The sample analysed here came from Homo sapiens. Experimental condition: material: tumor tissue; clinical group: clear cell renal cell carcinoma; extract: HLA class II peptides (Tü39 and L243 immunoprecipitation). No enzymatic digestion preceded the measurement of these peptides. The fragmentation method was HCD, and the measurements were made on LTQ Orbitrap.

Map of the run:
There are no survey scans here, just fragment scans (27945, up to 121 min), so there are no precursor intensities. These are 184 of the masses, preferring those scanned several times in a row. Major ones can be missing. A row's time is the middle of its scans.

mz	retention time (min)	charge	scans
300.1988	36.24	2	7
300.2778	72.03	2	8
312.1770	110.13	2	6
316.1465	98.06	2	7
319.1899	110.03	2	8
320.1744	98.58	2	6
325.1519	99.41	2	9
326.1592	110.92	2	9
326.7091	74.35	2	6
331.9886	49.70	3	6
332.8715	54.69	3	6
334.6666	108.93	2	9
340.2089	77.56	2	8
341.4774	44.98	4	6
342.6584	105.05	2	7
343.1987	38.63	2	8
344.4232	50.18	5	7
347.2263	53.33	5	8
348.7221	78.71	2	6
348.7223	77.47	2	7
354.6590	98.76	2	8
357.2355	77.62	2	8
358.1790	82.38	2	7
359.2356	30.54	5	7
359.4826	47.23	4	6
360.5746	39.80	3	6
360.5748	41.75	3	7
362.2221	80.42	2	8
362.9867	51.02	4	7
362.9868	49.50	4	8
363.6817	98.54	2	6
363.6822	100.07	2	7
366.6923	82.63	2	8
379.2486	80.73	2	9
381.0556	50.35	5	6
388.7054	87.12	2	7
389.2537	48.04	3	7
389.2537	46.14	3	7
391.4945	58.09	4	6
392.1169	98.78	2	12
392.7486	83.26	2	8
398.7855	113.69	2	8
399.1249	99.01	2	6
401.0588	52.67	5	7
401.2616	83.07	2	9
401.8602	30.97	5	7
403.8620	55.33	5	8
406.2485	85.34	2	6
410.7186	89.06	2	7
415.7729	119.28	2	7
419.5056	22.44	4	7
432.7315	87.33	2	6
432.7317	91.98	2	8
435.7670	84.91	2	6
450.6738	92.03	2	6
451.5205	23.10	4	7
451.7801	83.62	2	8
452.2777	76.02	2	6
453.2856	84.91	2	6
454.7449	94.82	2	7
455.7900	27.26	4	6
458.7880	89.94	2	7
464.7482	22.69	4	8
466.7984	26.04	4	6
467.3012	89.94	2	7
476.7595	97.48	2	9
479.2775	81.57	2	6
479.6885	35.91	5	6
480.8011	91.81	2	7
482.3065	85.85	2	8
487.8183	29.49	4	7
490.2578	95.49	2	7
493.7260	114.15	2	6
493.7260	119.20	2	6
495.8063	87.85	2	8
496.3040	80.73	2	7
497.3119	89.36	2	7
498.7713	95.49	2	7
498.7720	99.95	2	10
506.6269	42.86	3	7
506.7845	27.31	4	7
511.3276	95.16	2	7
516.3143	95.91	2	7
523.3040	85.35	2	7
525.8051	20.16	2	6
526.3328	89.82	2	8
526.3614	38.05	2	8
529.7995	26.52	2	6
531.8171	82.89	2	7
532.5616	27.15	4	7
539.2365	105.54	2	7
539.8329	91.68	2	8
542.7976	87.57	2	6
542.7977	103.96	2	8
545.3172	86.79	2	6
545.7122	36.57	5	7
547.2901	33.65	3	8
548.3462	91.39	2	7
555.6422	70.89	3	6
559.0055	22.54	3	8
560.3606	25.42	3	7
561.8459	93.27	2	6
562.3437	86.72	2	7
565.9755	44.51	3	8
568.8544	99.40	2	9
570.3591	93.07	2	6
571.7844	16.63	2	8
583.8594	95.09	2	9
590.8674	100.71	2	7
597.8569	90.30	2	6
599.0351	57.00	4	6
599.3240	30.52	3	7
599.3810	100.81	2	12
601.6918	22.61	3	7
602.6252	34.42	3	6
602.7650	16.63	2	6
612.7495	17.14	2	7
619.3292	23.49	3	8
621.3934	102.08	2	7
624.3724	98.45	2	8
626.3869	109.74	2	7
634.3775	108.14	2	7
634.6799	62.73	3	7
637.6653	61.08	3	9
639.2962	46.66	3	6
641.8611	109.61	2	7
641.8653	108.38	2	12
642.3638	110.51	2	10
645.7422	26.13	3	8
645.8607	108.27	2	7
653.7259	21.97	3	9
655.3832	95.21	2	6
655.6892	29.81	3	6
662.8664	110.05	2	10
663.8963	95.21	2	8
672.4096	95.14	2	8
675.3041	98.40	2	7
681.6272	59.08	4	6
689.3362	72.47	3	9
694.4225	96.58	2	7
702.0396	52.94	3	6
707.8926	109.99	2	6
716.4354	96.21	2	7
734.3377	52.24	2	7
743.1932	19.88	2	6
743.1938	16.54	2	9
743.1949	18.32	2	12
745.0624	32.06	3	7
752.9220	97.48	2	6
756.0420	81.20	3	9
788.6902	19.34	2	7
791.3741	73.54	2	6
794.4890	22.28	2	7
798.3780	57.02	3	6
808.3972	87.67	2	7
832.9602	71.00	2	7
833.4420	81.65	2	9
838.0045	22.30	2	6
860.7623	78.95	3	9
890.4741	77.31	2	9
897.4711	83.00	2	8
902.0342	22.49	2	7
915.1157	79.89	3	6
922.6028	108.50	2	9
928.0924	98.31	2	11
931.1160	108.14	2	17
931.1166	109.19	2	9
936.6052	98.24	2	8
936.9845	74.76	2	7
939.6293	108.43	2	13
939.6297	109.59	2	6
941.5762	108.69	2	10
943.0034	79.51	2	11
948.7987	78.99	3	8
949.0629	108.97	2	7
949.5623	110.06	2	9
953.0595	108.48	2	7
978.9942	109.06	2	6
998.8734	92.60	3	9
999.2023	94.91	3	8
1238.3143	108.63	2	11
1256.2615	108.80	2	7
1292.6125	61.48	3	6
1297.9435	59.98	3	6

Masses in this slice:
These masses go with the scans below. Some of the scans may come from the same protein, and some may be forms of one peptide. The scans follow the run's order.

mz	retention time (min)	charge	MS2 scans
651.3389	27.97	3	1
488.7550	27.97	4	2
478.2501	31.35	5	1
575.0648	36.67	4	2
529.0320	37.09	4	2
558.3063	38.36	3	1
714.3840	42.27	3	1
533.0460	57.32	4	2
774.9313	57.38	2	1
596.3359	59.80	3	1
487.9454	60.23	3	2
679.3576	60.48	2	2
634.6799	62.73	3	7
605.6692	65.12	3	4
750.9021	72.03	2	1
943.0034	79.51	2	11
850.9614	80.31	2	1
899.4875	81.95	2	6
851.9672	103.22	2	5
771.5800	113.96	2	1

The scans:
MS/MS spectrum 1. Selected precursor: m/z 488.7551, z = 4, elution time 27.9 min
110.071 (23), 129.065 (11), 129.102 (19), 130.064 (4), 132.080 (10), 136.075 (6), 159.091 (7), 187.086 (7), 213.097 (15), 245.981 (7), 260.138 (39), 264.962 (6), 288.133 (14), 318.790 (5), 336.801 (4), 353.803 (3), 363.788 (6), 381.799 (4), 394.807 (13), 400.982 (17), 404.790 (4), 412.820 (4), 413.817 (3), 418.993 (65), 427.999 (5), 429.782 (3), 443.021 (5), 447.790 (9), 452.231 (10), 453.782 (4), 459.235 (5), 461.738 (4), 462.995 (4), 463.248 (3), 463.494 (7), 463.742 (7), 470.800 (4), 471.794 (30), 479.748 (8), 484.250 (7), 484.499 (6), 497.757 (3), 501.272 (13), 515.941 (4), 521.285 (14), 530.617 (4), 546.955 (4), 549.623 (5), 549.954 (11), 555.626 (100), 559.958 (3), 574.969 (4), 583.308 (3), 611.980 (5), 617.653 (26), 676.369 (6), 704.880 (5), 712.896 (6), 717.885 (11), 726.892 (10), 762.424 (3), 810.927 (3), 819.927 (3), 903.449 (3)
Peptide: TWYKRGGSLPARHQTHG
Estimated probability: 0.90
Source protein: Basement membrane-specific heparan sulfate proteoglycan core protein (HSPG2, P98160)
Annotation: 110.07: imm. H, 136.08: imm. Y, 159.09: imm. W, 213.10: y2, 260.14: a2, 288.13: b2, 452.23: y8^2+, 463.49: y16^4+, 463.74: y16^4+ isotope, 484.25: prec-18^4+, 484.50: prec-17^4+, 501.27: y14^3+, 546.96: b14^3+, 555.63: y15^3+, 617.65: y16^3+, 810.93: b14-18^2+, 819.93: b14^2+, 903.45: y8

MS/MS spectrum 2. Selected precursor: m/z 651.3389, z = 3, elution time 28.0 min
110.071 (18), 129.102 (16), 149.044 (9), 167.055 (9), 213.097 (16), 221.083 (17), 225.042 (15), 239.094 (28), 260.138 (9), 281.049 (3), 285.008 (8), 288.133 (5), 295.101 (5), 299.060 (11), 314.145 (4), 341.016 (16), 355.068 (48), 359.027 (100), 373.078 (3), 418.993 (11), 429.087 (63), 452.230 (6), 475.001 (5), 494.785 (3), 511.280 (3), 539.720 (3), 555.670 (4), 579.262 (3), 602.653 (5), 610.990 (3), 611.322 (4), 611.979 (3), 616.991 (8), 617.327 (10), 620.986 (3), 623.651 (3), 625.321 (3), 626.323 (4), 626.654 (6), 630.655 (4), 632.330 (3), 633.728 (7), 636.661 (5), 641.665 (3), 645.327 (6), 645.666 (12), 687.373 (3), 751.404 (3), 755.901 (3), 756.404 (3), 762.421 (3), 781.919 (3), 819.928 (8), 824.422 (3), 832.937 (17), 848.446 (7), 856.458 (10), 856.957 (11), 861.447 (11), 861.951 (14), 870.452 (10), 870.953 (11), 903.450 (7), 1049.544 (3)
The same neutral mass as scan 1, in a different charge state and at about the same time. Recurring here: that scan's b2, b14^2+, y2, y8 and y8^2+.
Peptide: TWYKRGGSLPARHQTHG
Estimated probability: 0.90
Source protein: Basement membrane-specific heparan sulfate proteoglycan core protein (HSPG2, P98160)
Annotation: 110.07: imm. H, 213.10: y2, 260.14: a2, 288.13: b2, 314.15: y3, 452.23: y8^2+, 579.26: y5, 645.33: prec-18^3+, 645.67: prec-17^3+, 687.37: b12^2+, 751.40: y14^2+, 755.90: b13^2+, 756.40: b13^2+ isotope, 819.93: b14^2+, 824.42: y15-17^2+, 832.94: y15^2+, 861.45: b15-18^2+, 861.95: b15-17^2+, 870.45: b15^2+, 870.95: b15^2+ isotope, 903.45: y8, 1049.54: b9

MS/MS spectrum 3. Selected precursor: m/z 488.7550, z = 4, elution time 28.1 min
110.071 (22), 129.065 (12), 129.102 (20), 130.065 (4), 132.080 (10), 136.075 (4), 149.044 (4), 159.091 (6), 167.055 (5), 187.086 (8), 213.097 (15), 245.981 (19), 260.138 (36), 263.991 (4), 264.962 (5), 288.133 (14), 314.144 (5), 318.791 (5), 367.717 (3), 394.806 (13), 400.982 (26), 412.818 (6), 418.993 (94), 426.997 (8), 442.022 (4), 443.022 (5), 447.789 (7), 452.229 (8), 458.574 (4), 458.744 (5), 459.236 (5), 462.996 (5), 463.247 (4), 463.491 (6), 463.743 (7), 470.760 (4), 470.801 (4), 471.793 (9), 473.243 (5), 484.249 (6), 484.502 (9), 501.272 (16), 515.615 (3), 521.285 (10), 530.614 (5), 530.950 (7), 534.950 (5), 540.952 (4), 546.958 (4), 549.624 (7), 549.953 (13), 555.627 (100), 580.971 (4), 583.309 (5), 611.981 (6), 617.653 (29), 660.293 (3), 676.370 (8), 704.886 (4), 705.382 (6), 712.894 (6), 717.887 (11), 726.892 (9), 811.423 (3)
The same precursor as scan 1 and at about the same time. Recurring here: scan 1's b2, b14^3+, y2, y8^2+, y14^3+, y15^3+, y16^3+ and y16^4+.
Peptide: TWYKRGGSLPARHQTHG
Estimated probability: 0.90
Source protein: Basement membrane-specific heparan sulfate proteoglycan core protein (HSPG2, P98160)
Annotation: 110.07: imm. H, 136.08: imm. Y, 159.09: imm. W, 213.10: y2, 260.14: a2, 288.13: b2, 314.14: y3, 452.23: y8^2+, 458.57: y13^3+, 463.49: y16^4+, 463.74: y16^4+ isotope, 484.25: prec-18^4+, 484.50: prec-18^4+ isotope, 501.27: y14^3+, 546.96: b14^3+, 555.63: y15^3+, 617.65: y16^3+, 811.42: b14-17^2+

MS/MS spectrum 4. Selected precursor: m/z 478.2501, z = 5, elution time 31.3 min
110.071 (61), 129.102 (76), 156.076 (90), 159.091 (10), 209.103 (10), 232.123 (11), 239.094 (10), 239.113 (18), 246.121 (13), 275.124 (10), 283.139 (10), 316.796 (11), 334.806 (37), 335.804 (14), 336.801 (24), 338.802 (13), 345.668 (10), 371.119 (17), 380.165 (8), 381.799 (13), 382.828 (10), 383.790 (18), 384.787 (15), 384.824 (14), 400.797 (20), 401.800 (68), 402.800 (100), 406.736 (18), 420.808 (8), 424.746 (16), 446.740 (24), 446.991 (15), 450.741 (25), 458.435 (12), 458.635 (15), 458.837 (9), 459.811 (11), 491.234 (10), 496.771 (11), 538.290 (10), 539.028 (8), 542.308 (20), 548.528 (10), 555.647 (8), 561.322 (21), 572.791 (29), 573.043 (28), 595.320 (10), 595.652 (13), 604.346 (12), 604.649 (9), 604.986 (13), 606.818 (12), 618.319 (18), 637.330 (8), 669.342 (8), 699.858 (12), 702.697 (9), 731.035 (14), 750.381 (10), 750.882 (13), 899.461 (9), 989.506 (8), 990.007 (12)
Peptide: VPGQAHAQVTWHKRGGSLPSHH
Estimated probability: 0.90
Source protein: Basement membrane-specific heparan sulfate proteoglycan core protein (HSPG2, P98160)
Annotation: 110.07: imm. H, 156.08: y1, 159.09: imm. W, 239.11: y4^2+, 275.12: y2-18, 283.14: int(PGQ), 380.17: y3, 458.44: y21^5+, 458.64: y21^5+ isotope, 458.84: y21^5+ 2nd isotope, 491.23: int(PGQAH), 538.29: y10^2+, 606.82: y11^2+, 669.34: y18^3+, 699.86: y12^2+, 731.04: y20^3+, 750.38: y13^2+, 750.88: y13^2+ isotope, 899.46: b17^2+, 989.51: b10

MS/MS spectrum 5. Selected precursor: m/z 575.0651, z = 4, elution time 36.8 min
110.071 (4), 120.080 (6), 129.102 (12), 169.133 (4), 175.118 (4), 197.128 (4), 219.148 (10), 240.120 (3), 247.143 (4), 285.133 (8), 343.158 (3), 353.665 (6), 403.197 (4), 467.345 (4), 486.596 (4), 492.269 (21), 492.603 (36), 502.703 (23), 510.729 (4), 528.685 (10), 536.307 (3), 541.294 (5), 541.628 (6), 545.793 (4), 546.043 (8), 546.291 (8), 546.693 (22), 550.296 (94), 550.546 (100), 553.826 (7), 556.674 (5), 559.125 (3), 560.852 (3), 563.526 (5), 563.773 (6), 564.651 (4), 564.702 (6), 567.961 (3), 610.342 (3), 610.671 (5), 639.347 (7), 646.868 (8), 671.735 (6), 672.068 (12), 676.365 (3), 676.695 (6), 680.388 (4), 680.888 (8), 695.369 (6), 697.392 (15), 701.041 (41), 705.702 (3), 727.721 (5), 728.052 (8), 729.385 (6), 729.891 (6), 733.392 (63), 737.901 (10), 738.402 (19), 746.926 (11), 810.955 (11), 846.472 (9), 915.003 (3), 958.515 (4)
Peptide: VPGQSHAQVTWHKRGGSLPVR
Estimated probability: 0.99
Source protein: Basement membrane-specific heparan sulfate proteoglycan core protein (HSPG2, P98160)
Annotation: 110.07: imm. H, 169.13: a2, 175.12: y1, 197.13: b2, 403.20: b8^2+, 550.30: y20^4+, 550.55: y20^4+ isotope, 553.83: y10^2+, 564.65: y15^3+, 610.34: y16^3+, 610.67: y16^3+ isotope, 639.35: y17^3+, 646.87: y11^2+, 697.39: y12^2+, 701.04: y19^3+, 733.39: y20^3+, 746.93: y13^2+, 810.96: y14^2+, 846.47: y15^2+, 915.00: y16^2+, 958.52: y17^2+

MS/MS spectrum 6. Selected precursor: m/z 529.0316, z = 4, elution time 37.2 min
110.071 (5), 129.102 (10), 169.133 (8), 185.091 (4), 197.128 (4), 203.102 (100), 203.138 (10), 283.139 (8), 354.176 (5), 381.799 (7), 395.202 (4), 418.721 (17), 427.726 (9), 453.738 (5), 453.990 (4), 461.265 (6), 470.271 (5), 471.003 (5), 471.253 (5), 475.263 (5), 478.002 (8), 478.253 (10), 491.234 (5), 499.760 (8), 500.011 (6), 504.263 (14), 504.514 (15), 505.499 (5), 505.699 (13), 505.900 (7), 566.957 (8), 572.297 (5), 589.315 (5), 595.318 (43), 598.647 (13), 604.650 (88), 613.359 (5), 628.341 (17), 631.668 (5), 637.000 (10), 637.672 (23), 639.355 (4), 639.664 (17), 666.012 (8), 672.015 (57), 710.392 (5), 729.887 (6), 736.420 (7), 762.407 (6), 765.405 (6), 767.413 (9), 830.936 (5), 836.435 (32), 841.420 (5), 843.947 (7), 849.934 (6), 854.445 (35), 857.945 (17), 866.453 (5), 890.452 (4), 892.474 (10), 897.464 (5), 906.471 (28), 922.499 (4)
Peptide: VPGQAHAQVTWHKRGGSLPS
Estimated probability: 0.90
Source protein: Basement membrane-specific heparan sulfate proteoglycan core protein (HSPG2, P98160)
Annotation: 110.07: imm. H, 169.13: a2, 185.09: y2-18, 197.13: b2, 203.10: y2, 283.14: int(PGQ), 354.18: int(PGQA), 395.20: b8^2+, 491.23: int(PGQAH), 504.26: y19^4+, 504.51: y19^4+ isotope, 572.30: b6-18, 637.67: b18^3+, 639.66: y18^3+, 672.02: y19^3+, 762.41: y14^2+, 830.94: y15^2+, 857.95: y16-17^2+, 866.45: y16^2+, 890.45: b17-18^2+

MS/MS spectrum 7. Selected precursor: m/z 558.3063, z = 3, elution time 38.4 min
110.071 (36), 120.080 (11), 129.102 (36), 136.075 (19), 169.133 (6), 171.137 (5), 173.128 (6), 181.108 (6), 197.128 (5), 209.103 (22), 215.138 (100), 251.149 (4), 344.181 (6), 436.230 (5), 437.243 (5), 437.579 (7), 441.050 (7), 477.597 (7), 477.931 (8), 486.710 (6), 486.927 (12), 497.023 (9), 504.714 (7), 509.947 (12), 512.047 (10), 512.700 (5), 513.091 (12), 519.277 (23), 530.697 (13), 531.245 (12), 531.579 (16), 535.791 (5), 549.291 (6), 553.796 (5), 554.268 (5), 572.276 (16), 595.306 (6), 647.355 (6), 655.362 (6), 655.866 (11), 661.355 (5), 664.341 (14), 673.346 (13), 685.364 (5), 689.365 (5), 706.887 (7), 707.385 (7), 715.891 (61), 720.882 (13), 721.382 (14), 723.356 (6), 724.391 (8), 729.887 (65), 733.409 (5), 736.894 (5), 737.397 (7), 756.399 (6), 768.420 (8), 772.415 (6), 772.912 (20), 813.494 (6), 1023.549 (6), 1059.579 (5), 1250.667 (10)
Peptide: HAQVTWHKRGGSLPV
Estimated probability: 0.99
Source protein: Basement membrane-specific heparan sulfate proteoglycan core protein (HSPG2, P98160)
Annotation: 110.07: imm. H, 181.11: a2, 197.13: y2-18, 209.10: b2, 215.14: y2, 436.23: b4, 664.34: b12-18^2+, 673.35: b12^2+, 720.88: b13-18^2+, 721.38: b13-18^2+ isotope, 723.36: b6, 724.39: y13-17^2+, 729.89: b13^2+, 768.42: y14^2+, 813.49: y8
Probable second peptide in the scan: ERAQSIAYHLKIEEQREK [z=4] - 572.28: b5, 685.36: b6, 756.40: b7, 1059.58: y8

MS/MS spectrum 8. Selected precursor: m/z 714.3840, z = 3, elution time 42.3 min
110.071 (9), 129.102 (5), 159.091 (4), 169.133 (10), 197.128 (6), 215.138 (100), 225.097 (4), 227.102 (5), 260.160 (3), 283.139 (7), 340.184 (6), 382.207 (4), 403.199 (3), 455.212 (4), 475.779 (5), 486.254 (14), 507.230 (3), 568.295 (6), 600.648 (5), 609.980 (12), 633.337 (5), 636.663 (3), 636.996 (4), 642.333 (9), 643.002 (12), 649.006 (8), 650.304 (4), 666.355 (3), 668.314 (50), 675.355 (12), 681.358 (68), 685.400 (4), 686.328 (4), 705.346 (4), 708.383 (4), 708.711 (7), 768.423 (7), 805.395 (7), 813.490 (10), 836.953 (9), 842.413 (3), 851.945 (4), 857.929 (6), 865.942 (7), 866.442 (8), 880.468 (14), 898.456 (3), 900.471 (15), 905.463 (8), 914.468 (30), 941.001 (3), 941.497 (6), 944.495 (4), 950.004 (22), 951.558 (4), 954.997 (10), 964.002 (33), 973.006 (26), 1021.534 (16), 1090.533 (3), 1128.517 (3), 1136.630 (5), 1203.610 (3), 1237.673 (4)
Compared with scan 5, the neutral mass is about 156.10 Da lighter. Recurring here: that scan's b2 and b8^2+. Shifted by that mass, divided by the ion's charge: that scan's y10^2+ to 475.78 (y9^2+ here), y15^2+ to 768.42 (y14^2+ here), y16^2+ to 836.95 (y15^2+ here), y17^2+ to 880.47 (y16^2+ here), y19^3+ to 649.01 (y18^3+ here).
Peptide: VPGQSHAQVTWHKRGGSLPV
Estimated probability: 0.99
Source protein: Basement membrane-specific heparan sulfate proteoglycan core protein (HSPG2, P98160)
Annotation: 110.07: imm. H, 159.09: imm. W, 169.13: a2, 197.13: b2, 215.14: y2, 225.10: int(SH), 283.14: int(PGQ), 382.21: b4, 403.20: b8^2+, 475.78: y9^2+, 507.23: int(PGQSH), 649.01: y18^3+, 681.36: y19^3+, 685.40: y7, 708.38: prec-18^3+, 708.71: prec-17^3+, 768.42: y14^2+, 805.40: b8, 813.49: y8, 836.95: y15^2+, 880.47: y16^2+, 898.46: b17-18^2+, 944.50: y17^2+, 955.00: b18-18^2+, 964.00: b18^2+, 973.01: y18^2+, 1021.53: y19^2+, 1136.63: y10, 1237.67: y11

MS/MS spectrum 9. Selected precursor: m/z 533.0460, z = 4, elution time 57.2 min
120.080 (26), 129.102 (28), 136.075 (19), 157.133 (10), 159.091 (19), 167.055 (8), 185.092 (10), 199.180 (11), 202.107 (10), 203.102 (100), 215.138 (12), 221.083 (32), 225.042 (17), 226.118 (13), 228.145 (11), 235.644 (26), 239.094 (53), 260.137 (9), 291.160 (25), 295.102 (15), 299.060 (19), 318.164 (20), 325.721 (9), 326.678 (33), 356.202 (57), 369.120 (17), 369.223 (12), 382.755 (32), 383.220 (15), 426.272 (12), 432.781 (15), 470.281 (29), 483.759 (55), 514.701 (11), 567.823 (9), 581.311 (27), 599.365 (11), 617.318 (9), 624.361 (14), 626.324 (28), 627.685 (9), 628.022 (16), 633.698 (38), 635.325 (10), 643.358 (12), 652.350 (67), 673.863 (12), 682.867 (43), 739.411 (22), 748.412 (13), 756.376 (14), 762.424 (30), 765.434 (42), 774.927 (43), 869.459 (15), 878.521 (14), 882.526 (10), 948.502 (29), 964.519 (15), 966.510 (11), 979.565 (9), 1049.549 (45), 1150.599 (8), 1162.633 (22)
Peptide: ARQPQAIITWYKRGGSLPS
Estimated probability: 0.99
Source protein: Basement membrane-specific heparan sulfate proteoglycan core protein (HSPG2, P98160)
Annotation: 136.08: imm. Y, 159.09: imm. W, 185.09: y2-18, 203.10: y2, 215.14: int(IT), 226.12: int(QP), 228.15: b2, 291.16: b5^2+, 318.16: b6-17^2+, 326.68: b6^2+, 356.20: b3, 383.22: b7^2+, 426.27: int(QAII), 581.31: b5, 617.32: y11-18^2+, 626.32: y11^2+, 635.33: b6-17, 652.35: b6, 673.86: y12-18^2+, 682.87: y12^2+, 739.41: y13^2+, 748.41: b7-17, 765.43: b7, 774.93: y14^2+, 878.52: b8, 964.52: y9, 979.57: b9, 1150.60: y10

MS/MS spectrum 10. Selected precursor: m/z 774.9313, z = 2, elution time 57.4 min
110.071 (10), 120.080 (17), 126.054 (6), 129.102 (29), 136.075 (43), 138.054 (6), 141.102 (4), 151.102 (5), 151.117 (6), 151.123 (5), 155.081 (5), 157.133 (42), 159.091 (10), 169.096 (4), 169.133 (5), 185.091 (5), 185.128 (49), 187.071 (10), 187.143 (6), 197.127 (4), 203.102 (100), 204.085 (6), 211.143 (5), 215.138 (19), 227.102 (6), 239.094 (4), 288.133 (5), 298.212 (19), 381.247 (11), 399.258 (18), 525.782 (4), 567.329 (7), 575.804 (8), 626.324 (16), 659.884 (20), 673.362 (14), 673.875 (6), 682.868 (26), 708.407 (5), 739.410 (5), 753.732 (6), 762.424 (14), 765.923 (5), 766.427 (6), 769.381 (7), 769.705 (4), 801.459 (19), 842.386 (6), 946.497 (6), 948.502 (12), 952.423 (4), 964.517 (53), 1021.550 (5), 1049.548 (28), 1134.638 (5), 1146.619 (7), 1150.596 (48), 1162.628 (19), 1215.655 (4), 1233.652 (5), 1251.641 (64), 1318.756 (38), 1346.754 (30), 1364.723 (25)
Against scan 9, this peptide measures about 580.31 Da lighter. Shared peaks include scan 9's y2, y9, y10, y11^2+, y12^2+ and y13^2+. Moved by the same mass: that scan's b7 to 185.13 (b2 here), b8 to 298.21 (b3 here), b9 to 399.26 (b4 here).
Peptide: AIITWYKRGGSLPS
Estimated probability: 0.99
Source protein: Basement membrane-specific heparan sulfate proteoglycan core protein (HSPG2, P98160)
Annotation: 136.08: imm. Y, 157.13: a2, 159.09: imm. W, 185.09: y2-18, 185.13: b2, 187.14: int(IT-28), 197.13: int(IT-18), 203.10: y2, 211.14: int(LP), 215.14: int(IT), 288.13: int(TW), 298.21: b3, 381.25: b4-18, 399.26: b4, 567.33: b5-18, 575.80: y10^2+, 626.32: y11^2+, 673.36: y7, 673.88: b12^2+, 682.87: y12^2+, 739.41: y13^2+, 765.92: prec-18^2+, 766.43: prec-18^2+ isotope, 801.46: y8, 946.50: y9-18, 964.52: y9, 1150.60: y10, 1215.66: b11-18, 1251.64: y11, 1318.76: a12, 1346.75: b12, 1364.72: y12

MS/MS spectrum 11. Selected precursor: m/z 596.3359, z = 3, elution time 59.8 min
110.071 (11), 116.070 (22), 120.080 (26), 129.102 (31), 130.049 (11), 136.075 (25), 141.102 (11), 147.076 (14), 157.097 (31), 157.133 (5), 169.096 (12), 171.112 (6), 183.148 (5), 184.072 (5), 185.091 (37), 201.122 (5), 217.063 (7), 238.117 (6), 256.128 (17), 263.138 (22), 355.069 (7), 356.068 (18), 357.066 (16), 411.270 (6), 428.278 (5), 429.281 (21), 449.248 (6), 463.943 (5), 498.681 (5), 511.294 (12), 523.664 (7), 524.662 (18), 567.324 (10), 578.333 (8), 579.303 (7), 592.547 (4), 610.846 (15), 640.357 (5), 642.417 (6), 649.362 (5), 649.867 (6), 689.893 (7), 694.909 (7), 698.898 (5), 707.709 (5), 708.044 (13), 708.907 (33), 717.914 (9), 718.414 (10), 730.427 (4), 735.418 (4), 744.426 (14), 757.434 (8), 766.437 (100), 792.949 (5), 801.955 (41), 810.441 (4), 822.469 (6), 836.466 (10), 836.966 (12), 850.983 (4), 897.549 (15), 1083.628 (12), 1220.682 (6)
Peptide: SPAPTIHWSKLRSPLP
Estimated probability: 0.90
Source protein: Basement membrane-specific heparan sulfate proteoglycan core protein (HSPG2, P98160)
Annotation: 110.07: imm. H, 116.07: y1, 141.10: int(PA-28), 157.10: a2, 169.10: int(PA), 185.09: b2, 238.12: b3-18, 256.13: b3, 449.25: int(PTIH), 511.29: y13^3+, 567.32: y15^3+, 610.85: y10^2+, 708.91: y12-18^2+, 717.91: y12^2+, 718.41: y12^2+ isotope, 757.43: y13-18^2+, 766.44: y13^2+, 792.95: y14-18^2+, 801.96: y14^2+, 836.47: b15^2+, 836.97: b15^2+ isotope, 897.55: y8, 1083.63: y9, 1220.68: y10

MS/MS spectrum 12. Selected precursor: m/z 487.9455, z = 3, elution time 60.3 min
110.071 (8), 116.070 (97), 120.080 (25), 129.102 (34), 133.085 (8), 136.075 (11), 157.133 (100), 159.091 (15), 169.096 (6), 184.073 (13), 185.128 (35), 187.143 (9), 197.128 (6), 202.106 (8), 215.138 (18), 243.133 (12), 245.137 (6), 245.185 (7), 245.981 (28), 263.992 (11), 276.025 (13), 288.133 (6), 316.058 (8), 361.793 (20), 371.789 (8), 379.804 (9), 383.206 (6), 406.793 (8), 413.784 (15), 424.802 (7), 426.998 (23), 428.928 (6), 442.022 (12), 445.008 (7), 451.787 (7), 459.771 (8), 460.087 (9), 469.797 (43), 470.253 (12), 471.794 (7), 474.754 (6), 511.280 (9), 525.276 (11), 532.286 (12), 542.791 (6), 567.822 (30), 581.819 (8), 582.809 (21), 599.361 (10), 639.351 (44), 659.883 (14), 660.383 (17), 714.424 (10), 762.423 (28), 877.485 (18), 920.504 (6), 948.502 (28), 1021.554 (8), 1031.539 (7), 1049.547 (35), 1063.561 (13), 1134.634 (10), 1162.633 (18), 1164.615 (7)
Compared with scan 10, the neutral mass is about 87.03 Da lighter. Recurring here: that scan's b2. Moved by the same mass, divided by the ion's charge: scan 10's y2 to 116.07 (y1 here), y8 to 714.42 (y7 here), y9 to 877.49 (y8 here), y10 to 1063.56 (y9 here), y10^2+ to 532.29 (y9^2+ here).
Peptide: AIITWYKRGGSLP
Estimated probability: 0.99
Source protein: Basement membrane-specific heparan sulfate proteoglycan core protein (HSPG2, P98160)
Annotation: 116.07: y1, 136.08: imm. Y, 157.13: a2, 159.09: imm. W, 185.13: b2, 532.29: y9^2+, 582.81: y10^2+, 639.35: y11^2+, 714.42: y7, 877.49: y8, 1063.56: y9, 1164.62: y10

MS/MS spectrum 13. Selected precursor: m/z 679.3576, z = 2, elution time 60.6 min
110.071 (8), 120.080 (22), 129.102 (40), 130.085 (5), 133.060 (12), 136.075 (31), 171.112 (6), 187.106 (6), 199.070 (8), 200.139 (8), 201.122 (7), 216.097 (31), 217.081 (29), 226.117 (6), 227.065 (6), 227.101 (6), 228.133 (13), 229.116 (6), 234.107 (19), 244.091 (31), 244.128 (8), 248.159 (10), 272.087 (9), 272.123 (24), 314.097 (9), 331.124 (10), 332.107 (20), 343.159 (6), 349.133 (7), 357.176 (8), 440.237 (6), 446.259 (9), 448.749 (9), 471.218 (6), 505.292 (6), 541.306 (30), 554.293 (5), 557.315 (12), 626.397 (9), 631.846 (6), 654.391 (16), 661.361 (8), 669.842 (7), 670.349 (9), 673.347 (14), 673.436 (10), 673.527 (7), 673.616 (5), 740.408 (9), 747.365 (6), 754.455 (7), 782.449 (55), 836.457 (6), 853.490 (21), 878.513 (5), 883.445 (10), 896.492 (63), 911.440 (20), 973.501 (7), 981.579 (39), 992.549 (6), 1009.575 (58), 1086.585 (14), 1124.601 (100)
Peptide: DGVLRIQNLDQS
Estimated probability: 0.99
Source protein: Basement membrane-specific heparan sulfate proteoglycan core protein (HSPG2, P98160)
Annotation: 200.14: int(NL-28), 201.12: int(LD-28), 216.10: y2-18, 217.08: y2-17, 228.13: int(NL), 229.12: int(LD), 234.11: y2, 244.09: int(DQ), 244.13: a3, 272.12: b3, 331.12: y3-18, 332.11: y3-17, 343.16: int(NLD), 349.13: y3, 357.18: int(LDQ), 440.24: b8-17^2+, 448.75: b8^2+, 471.22: int(QNLD), 505.29: b9^2+, 541.31: b5, 554.29: b10-17^2+, 626.40: a6, 654.39: b6, 670.35: prec-18^2+, 754.46: a7, 782.45: b7, 896.49: b8, 973.50: y8, 981.58: a9, 992.55: b9-17, 1009.58: b9, 1086.59: y9, 1124.60: b10

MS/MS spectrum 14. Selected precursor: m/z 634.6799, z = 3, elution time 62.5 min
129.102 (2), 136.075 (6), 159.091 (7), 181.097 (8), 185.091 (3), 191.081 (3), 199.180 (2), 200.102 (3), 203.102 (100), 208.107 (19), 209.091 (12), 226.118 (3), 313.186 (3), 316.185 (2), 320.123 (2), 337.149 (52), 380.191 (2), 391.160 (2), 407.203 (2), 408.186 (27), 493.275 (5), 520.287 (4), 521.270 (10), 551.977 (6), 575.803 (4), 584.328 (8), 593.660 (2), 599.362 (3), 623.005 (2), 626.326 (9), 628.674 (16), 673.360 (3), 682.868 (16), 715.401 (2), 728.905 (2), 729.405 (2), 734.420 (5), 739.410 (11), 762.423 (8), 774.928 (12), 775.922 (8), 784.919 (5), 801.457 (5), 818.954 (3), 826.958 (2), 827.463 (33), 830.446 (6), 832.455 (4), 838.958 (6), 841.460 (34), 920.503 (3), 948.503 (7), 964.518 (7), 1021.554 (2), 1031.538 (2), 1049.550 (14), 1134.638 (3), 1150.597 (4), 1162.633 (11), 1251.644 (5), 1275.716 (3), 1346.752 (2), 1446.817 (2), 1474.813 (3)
Compared with scan 9, this peptide measures about 227.14 Da lighter. Shared peaks include scan 9's y2, y9, y10, y11^2+, y12^2+, y13^2+ and y14^2+.
Peptide: QPQAIITWYKRGGSLPS
Estimated probability: 0.99
Source protein: Basement membrane-specific heparan sulfate proteoglycan core protein (HSPG2, P98160)
Annotation: 136.08: imm. Y, 159.09: imm. W, 185.09: y2-18, 200.10: int(QA), 203.10: y2, 208.11: b2-18, 209.09: b2-17, 226.12: b2, 313.19: int(QAI), 316.19: y3, 337.15: b3-17, 407.20: b4-18, 408.19: b4-17, 520.29: b5-18, 521.27: b5-17, 575.80: y10^2+, 626.33: y11^2+, 628.67: prec-18^3+, 673.36: y7, 682.87: y12^2+, 734.42: b7-18, 739.41: y13^2+, 774.93: y14^2+, 784.92: b14-18^2+, 801.46: y8, 830.45: y15-17^2+, 838.96: y15^2+, 841.46: b15-18^2+, 920.50: b8-18, 964.52: y9, 1150.60: y10, 1251.64: y11

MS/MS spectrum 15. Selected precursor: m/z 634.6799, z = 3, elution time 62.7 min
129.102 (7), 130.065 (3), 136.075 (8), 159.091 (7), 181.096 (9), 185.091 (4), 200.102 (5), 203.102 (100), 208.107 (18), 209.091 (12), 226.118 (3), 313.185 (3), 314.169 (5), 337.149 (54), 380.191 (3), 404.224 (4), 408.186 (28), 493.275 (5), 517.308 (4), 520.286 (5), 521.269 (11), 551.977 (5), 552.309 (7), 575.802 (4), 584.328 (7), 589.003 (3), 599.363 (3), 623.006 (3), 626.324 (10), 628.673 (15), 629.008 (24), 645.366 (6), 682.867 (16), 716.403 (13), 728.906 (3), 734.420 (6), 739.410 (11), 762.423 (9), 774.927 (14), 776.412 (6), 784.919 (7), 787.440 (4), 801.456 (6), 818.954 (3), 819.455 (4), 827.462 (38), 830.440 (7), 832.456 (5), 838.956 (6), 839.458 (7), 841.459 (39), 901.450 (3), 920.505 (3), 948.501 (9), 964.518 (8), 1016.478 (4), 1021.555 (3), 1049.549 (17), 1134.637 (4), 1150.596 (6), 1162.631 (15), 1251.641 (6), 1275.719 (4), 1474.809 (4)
Same precursor as scan 14 and at about the same time. Recurring here: scan 14's y10, y10^2+, y11, y11^2+, y12^2+, y13^2+, y14^2+ and y15^2+.
Peptide: QPQAIITWYKRGGSLPS
Estimated probability: 0.99
Source protein: Basement membrane-specific heparan sulfate proteoglycan core protein (HSPG2, P98160)
Annotation: 136.08: imm. Y, 159.09: imm. W, 185.09: y2-18, 200.10: int(QA), 203.10: y2, 208.11: b2-18, 209.09: b2-17, 226.12: b2, 313.19: int(QAI), 337.15: b3-17, 408.19: b4-17, 520.29: b5-18, 521.27: b5-17, 575.80: y10^2+, 626.32: y11^2+, 628.67: prec-18^3+, 629.01: prec-17^3+, 682.87: y12^2+, 734.42: b7-18, 739.41: y13^2+, 774.93: y14^2+, 784.92: b14-18^2+, 801.46: y8, 830.44: y15-17^2+, 838.96: y15^2+, 839.46: y15^2+ isotope, 841.46: b15-18^2+, 964.52: y9, 1150.60: y10, 1251.64: y11

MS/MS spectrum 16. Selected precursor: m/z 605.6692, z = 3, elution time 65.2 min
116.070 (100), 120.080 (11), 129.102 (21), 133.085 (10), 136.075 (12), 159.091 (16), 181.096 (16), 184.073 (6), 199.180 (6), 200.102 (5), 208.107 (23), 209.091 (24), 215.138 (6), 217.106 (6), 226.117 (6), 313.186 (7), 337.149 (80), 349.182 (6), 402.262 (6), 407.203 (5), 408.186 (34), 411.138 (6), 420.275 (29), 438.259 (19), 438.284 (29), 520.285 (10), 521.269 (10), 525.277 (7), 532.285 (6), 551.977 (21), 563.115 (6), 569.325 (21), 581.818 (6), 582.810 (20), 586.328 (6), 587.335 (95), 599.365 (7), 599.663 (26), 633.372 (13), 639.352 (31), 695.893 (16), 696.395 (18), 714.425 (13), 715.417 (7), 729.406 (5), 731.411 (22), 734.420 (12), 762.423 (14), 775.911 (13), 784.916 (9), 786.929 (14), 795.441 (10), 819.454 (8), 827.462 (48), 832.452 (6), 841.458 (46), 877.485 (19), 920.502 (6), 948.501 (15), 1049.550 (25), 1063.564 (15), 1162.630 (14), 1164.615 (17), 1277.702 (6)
Relative to scan 14, this peptide measures about 87.03 Da lighter. Shared peaks include scan 14's b2. Shifted by that mass: scan 14's y2 to 116.07 (y1 here), y7 to 586.33 (y6 here), y8 to 714.43 (y7 here), y9 to 877.49 (y8 here), y10 to 1063.56 (y9 here).
Peptide: QPQAIITWYKRGGSLP
Estimated probability: 0.99
Source protein: Basement membrane-specific heparan sulfate proteoglycan core protein (HSPG2, P98160)
Annotation: 116.07: y1, 136.08: imm. Y, 159.09: imm. W, 200.10: int(QA), 208.11: b2-18, 209.09: b2-17, 215.14: int(IT), 226.12: b2, 313.19: int(QAI), 337.15: b3-17, 407.20: b4-18, 408.19: b4-17, 520.29: b5-18, 521.27: b5-17, 532.29: y9^2+, 582.81: y10^2+, 586.33: y6, 599.66: prec-18^3+, 633.37: b6-18, 639.35: y11^2+, 695.89: y12^2+, 696.40: y12^2+ isotope, 714.43: y7, 731.41: y13^2+, 734.42: b7-18, 784.92: b14-18^2+, 786.93: y14-17^2+, 795.44: y14^2+, 841.46: b15-18^2+, 877.49: y8, 920.50: b8-18, 1063.56: y9, 1164.62: y10, 1277.70: y11

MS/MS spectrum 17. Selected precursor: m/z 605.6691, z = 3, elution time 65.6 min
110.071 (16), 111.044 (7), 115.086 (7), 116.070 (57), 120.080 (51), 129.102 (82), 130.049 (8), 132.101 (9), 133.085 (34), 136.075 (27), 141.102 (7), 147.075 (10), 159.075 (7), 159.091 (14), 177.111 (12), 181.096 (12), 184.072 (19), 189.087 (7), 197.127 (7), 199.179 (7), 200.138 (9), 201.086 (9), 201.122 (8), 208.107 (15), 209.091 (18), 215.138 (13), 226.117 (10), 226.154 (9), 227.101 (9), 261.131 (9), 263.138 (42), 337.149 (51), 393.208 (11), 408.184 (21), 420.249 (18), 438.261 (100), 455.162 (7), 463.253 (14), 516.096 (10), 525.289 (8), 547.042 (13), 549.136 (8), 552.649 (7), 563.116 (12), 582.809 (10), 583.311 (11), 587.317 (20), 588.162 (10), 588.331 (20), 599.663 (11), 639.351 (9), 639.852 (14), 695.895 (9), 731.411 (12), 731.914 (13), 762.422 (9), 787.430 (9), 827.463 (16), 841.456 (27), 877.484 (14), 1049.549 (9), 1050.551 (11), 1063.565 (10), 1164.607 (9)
Same precursor as scan 16 and at about the same time. The peaks in common include scan 16's y1, y8, y9, y10, y10^2+, y11^2+, y12^2+ and y13^2+.
Peptide: QPQAIITWYKRGGSLP
Estimated probability: 0.99
Source protein: Basement membrane-specific heparan sulfate proteoglycan core protein (HSPG2, P98160)
Annotation: 116.07: y1, 136.08: imm. Y, 159.09: imm. W, 208.11: b2-18, 209.09: b2-17, 226.12: b2, 337.15: b3-17, 408.18: b4-17, 582.81: y10^2+, 583.31: y10^2+ isotope, 599.66: prec-18^3+, 639.35: y11^2+, 695.90: y12^2+, 731.41: y13^2+, 731.91: y13^2+ isotope, 841.46: b15-18^2+, 877.48: y8, 1063.57: y9, 1164.61: y10

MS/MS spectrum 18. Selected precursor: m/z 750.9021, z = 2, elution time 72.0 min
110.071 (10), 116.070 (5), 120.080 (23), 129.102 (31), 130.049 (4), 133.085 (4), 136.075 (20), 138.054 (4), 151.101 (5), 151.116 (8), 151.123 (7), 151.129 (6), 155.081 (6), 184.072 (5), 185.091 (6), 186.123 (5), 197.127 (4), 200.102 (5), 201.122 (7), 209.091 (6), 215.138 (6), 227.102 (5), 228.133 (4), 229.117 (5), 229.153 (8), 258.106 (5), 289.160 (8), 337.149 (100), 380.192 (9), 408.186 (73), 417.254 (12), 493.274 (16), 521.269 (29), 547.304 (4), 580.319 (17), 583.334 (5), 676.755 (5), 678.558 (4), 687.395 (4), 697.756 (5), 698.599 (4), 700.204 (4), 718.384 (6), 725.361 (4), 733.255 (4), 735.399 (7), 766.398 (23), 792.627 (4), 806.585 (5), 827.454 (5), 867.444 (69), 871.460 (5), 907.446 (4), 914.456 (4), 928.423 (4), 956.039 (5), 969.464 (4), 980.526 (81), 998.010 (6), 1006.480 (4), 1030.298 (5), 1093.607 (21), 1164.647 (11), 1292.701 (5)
Peptide: [Gln->pyro-Glu]-QPQAIITWYKRGG
Estimated probability: 0.99
Source protein: Basement membrane-specific heparan sulfate proteoglycan core protein (HSPG2, P98160)
Annotation: 136.08: imm. Y, 197.13: int(IT-18), 200.10: int(QA), 209.09: b2, 215.14: int(IT), 289.16: y3, 337.15: b3, 380.19: a4, 408.19: b4, 417.25: y4, 493.27: a5, 521.27: b5, 547.30: y9^2+, 580.32: y5, 735.40: b7, 766.40: y6, 867.44: y7, 980.53: y8, 1093.61: y9, 1164.65: y10, 1292.70: y11

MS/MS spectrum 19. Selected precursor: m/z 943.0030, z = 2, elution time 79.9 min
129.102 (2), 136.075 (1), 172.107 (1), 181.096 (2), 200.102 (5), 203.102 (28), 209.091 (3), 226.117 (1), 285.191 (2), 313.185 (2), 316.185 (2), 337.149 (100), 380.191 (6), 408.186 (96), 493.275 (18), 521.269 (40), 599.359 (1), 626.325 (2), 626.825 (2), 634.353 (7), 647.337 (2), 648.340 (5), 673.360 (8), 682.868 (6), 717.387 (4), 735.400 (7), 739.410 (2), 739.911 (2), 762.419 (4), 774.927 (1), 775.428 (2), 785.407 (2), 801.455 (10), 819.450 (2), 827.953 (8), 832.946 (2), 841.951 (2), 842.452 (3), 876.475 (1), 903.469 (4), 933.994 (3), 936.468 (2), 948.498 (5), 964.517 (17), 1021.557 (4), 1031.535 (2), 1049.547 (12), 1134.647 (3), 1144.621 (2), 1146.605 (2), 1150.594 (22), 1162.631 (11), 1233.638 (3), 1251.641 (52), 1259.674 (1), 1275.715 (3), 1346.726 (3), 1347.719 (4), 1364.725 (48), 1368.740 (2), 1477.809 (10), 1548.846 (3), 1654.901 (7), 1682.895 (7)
Compared with scan 14, this peptide measures about 17.03 Da lighter. Recurring here: that scan's y8, y9, y10, y11, y11^2+, y12^2+, y13^2+ and y14^2+. Moved by the same mass: that scan's b2 to 209.09.
Peptide: [Gln->pyro-Glu]-QPQAIITWYKRGGSLPS
Estimated probability: 0.99
Source protein: Basement membrane-specific heparan sulfate proteoglycan core protein (HSPG2, P98160)
Annotation: 136.08: imm. Y, 172.11: int(QA-28), 181.10: a2, 200.10: int(QA), 203.10: y2, 209.09: b2, 226.12: int(PQ), 313.19: int(QAI), 316.19: y3, 337.15: b3, 380.19: a4, 408.19: b4, 493.28: a5, 521.27: b5, 626.33: y11^2+, 634.35: b6, 673.36: y7, 682.87: y12^2+, 717.39: b7-18, 735.40: b7, 739.41: y13^2+, 739.91: y13^2+ isotope, 774.93: y14^2+, 775.43: y14^2+ isotope, 785.41: b14^2+, 801.46: y8, 832.95: b15-18^2+, 841.95: b15^2+, 842.45: b15^2+ isotope, 903.47: b8-18, 933.99: prec-18^2+, 964.52: y9, 1150.59: y10, 1233.64: y11-18, 1251.64: y11, 1346.73: y12-18, 1347.72: y12-18 isotope, 1364.73: y12, 1368.74: b11, 1477.81: y13, 1548.85: y14, 1654.90: a15, 1682.90: b15

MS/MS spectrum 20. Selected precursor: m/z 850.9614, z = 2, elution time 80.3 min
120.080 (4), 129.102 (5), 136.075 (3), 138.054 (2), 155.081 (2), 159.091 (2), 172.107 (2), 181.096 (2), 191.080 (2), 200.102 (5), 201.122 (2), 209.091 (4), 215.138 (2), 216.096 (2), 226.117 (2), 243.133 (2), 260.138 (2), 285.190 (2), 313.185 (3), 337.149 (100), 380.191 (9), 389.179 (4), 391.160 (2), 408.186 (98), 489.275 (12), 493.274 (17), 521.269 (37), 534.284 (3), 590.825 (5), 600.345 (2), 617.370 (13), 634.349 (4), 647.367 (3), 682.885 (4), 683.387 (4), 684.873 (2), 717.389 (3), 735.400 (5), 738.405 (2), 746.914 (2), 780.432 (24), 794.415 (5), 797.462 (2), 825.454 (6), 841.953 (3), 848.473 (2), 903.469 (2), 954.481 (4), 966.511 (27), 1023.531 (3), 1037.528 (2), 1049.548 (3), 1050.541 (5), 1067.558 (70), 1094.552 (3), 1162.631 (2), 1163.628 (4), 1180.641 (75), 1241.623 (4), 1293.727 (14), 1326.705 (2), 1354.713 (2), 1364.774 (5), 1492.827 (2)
Against scan 19, the neutral mass is about 184.08 Da lighter. Recurring here: that scan's b2, b3, b4, b5, b6 and b7. Shifted by that mass: that scan's y7 to 489.28 (y5 here), y8 to 617.37 (y6 here), y9 to 780.43 (y7 here), y10 to 966.51 (y8 here), y11 to 1067.56 (y9 here).
Peptide: [Gln->pyro-Glu]-QPQAIITWYKRGGSL
Estimated probability: 0.99
Source protein: Basement membrane-specific heparan sulfate proteoglycan core protein (HSPG2, P98160)
Annotation: 136.08: imm. Y, 159.09: imm. W, 172.11: int(QA-28), 181.10: a2, 191.08: b2-18, 200.10: int(QA), 201.12: y2-18, 209.09: b2, 215.14: int(IT), 226.12: int(PQ), 313.19: int(QAI), 337.15: b3, 380.19: a4, 391.16: b4-17, 408.19: b4, 489.28: y5, 493.27: a5, 521.27: b5, 534.28: y9^2+, 590.83: y10^2+, 600.35: y6-17, 617.37: y6, 634.35: b6, 647.37: y11^2+, 682.89: y12^2+, 683.39: y12^2+ isotope, 684.87: b11^2+, 717.39: b7-18, 735.40: b7, 738.41: y13-17^2+, 746.91: y13^2+, 780.43: y7, 841.95: prec-18^2+, 903.47: b8-18, 966.51: y8, 1049.55: y9-18, 1050.54: y9-17, 1067.56: y9, 1162.63: y10-18, 1180.64: y10, 1293.73: y11, 1364.77: y12, 1492.83: y13
Probable second peptide in the scan: TNVPRASVPDGFLSEL [z=2] - 216.10: b2, 825.45: b8, 1037.53: b10, 1094.55: b11, 1241.62: b12, 1354.71: b13

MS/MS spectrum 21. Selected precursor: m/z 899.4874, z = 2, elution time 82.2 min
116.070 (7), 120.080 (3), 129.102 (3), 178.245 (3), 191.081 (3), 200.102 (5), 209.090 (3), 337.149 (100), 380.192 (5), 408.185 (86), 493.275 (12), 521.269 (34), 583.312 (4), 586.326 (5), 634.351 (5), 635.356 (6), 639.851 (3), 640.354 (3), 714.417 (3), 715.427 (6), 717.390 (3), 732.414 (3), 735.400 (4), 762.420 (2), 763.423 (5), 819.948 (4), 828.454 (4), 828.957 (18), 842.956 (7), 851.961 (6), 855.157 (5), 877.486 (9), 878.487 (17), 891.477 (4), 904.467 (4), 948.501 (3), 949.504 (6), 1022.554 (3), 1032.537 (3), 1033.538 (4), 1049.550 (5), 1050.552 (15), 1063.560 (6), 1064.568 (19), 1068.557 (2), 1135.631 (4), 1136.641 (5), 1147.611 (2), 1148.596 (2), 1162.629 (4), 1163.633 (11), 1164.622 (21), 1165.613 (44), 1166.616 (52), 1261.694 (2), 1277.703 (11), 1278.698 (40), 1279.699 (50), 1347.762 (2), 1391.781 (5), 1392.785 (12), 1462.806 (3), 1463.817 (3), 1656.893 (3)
Relative to scan 17, the neutral mass is about 17.03 Da lighter. Shared peaks include that scan's y1, y8, y9 and y10. Moved by the same mass: scan 17's b2 to 209.09.
Peptide: [Gln->pyro-Glu]-QPQAIITWYKRGGSLP
Estimated probability: 0.99
Source protein: Basement membrane-specific heparan sulfate proteoglycan core protein (HSPG2, P98160)
Annotation: 116.07: y1, 191.08: b2-18, 200.10: int(QA), 209.09: b2, 337.15: b3, 380.19: a4, 408.19: b4, 493.28: a5, 521.27: b5, 586.33: y6, 634.35: b6, 714.42: y7, 717.39: b7-18, 735.40: b7, 877.49: y8, 1063.56: y9, 1164.62: y10, 1277.70: y11

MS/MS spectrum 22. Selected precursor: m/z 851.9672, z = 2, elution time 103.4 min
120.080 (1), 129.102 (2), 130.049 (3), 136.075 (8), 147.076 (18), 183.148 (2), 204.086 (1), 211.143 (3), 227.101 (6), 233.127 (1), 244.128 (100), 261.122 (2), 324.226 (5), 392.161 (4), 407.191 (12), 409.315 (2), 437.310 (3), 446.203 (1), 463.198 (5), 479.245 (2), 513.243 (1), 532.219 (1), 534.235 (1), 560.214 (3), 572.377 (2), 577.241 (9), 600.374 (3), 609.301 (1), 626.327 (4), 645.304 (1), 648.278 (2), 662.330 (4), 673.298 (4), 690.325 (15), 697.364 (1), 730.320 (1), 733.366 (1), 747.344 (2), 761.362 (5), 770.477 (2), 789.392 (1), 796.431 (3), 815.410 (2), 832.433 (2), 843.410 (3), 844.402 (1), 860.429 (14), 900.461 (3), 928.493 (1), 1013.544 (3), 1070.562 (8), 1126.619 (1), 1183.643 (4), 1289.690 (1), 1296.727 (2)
Peptide: VAPFM[Oxidation]ANIPLLLYPQ
Estimated probability: 0.99
Source protein: Prosaposin (PSAP, P07602)
Annotation: 120.08: imm. F, 130.05: y1-17, 136.08: imm. Y, 147.08: y1, 183.15: int(IP-28), 211.14: int(IP), 227.10: y2-17, 233.13: int(YP-28), 244.13: y2, 261.12: int(YP), 324.23: int(IPL), 392.16: int(PFM[Oxidation]), 407.19: y3, 437.31: int(IPLL), 446.20: int(M[Oxidation]ANI), 463.20: int(APFM[Oxidation]), 577.24: int(PFM[Oxidation]AN), 600.37: int(PLLLY), 690.33: int(PFM[Oxidation]ANI), 730.32: b7-17, 747.34: b7, 796.43: b8-64, 832.43: a8, 843.41: b8-17, 860.43: b8, 1070.56: b10, 1183.64: b11, 1296.73: b12

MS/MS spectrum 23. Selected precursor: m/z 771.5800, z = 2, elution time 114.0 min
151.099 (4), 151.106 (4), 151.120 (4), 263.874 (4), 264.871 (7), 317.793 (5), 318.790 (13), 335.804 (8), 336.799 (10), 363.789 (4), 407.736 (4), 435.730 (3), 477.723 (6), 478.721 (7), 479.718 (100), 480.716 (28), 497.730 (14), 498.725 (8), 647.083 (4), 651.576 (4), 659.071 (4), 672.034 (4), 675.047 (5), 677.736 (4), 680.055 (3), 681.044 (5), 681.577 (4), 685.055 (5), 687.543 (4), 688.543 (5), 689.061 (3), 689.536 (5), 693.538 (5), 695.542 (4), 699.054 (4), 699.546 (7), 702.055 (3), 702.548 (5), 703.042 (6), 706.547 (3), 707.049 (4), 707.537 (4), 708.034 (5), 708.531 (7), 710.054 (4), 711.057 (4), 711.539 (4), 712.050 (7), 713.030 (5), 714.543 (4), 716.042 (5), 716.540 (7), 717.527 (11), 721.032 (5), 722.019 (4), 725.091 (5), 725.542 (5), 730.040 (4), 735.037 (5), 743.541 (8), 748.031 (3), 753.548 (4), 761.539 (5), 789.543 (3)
Peptide: none found

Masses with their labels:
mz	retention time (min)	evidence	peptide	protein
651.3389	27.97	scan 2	TWYKRGGSLPARHQTHG	HSPG2
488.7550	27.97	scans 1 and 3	TWYKRGGSLPARHQTHG	HSPG2
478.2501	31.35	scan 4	VPGQAHAQVTWHKRGGSLPSHH	HSPG2
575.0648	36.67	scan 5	VPGQSHAQVTWHKRGGSLPVR	HSPG2
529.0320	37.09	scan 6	VPGQAHAQVTWHKRGGSLPS	HSPG2
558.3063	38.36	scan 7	HAQVTWHKRGGSLPV	HSPG2
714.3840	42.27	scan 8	VPGQSHAQVTWHKRGGSLPV	HSPG2
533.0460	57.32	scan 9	ARQPQAIITWYKRGGSLPS	HSPG2
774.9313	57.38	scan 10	AIITWYKRGGSLPS	HSPG2
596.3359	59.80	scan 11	SPAPTIHWSKLRSPLP	HSPG2
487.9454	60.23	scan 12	AIITWYKRGGSLP	HSPG2
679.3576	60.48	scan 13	DGVLRIQNLDQS	HSPG2
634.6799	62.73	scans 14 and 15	QPQAIITWYKRGGSLPS	HSPG2
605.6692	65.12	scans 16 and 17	QPQAIITWYKRGGSLP	HSPG2
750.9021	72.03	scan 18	[Gln->pyro-Glu]-QPQAIITWYKRGG	HSPG2
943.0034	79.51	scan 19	[Gln->pyro-Glu]-QPQAIITWYKRGGSLPS	HSPG2
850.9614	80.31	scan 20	[Gln->pyro-Glu]-QPQAIITWYKRGGSL	HSPG2
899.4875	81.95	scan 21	[Gln->pyro-Glu]-QPQAIITWYKRGGSLP	HSPG2
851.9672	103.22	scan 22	VAPFM[Oxidation]ANIPLLLYPQ	PSAP
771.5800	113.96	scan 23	unknown	-

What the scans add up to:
- Scans 1, 2, 3, 4, 5, 6, 7, 8, 9, 10, 11, 12, 13, 14, 15, 16, 17, 18, 19, 20 and 21: 15 peptides of Basement membrane-specific heparan sulfate proteoglycan core protein (HSPG2, P98160). These scans cover residues 2364-2384, 2654-2672, 2750-2771, 2957-2973, 3238-3253 and 3448-3459 of its 4391 residues.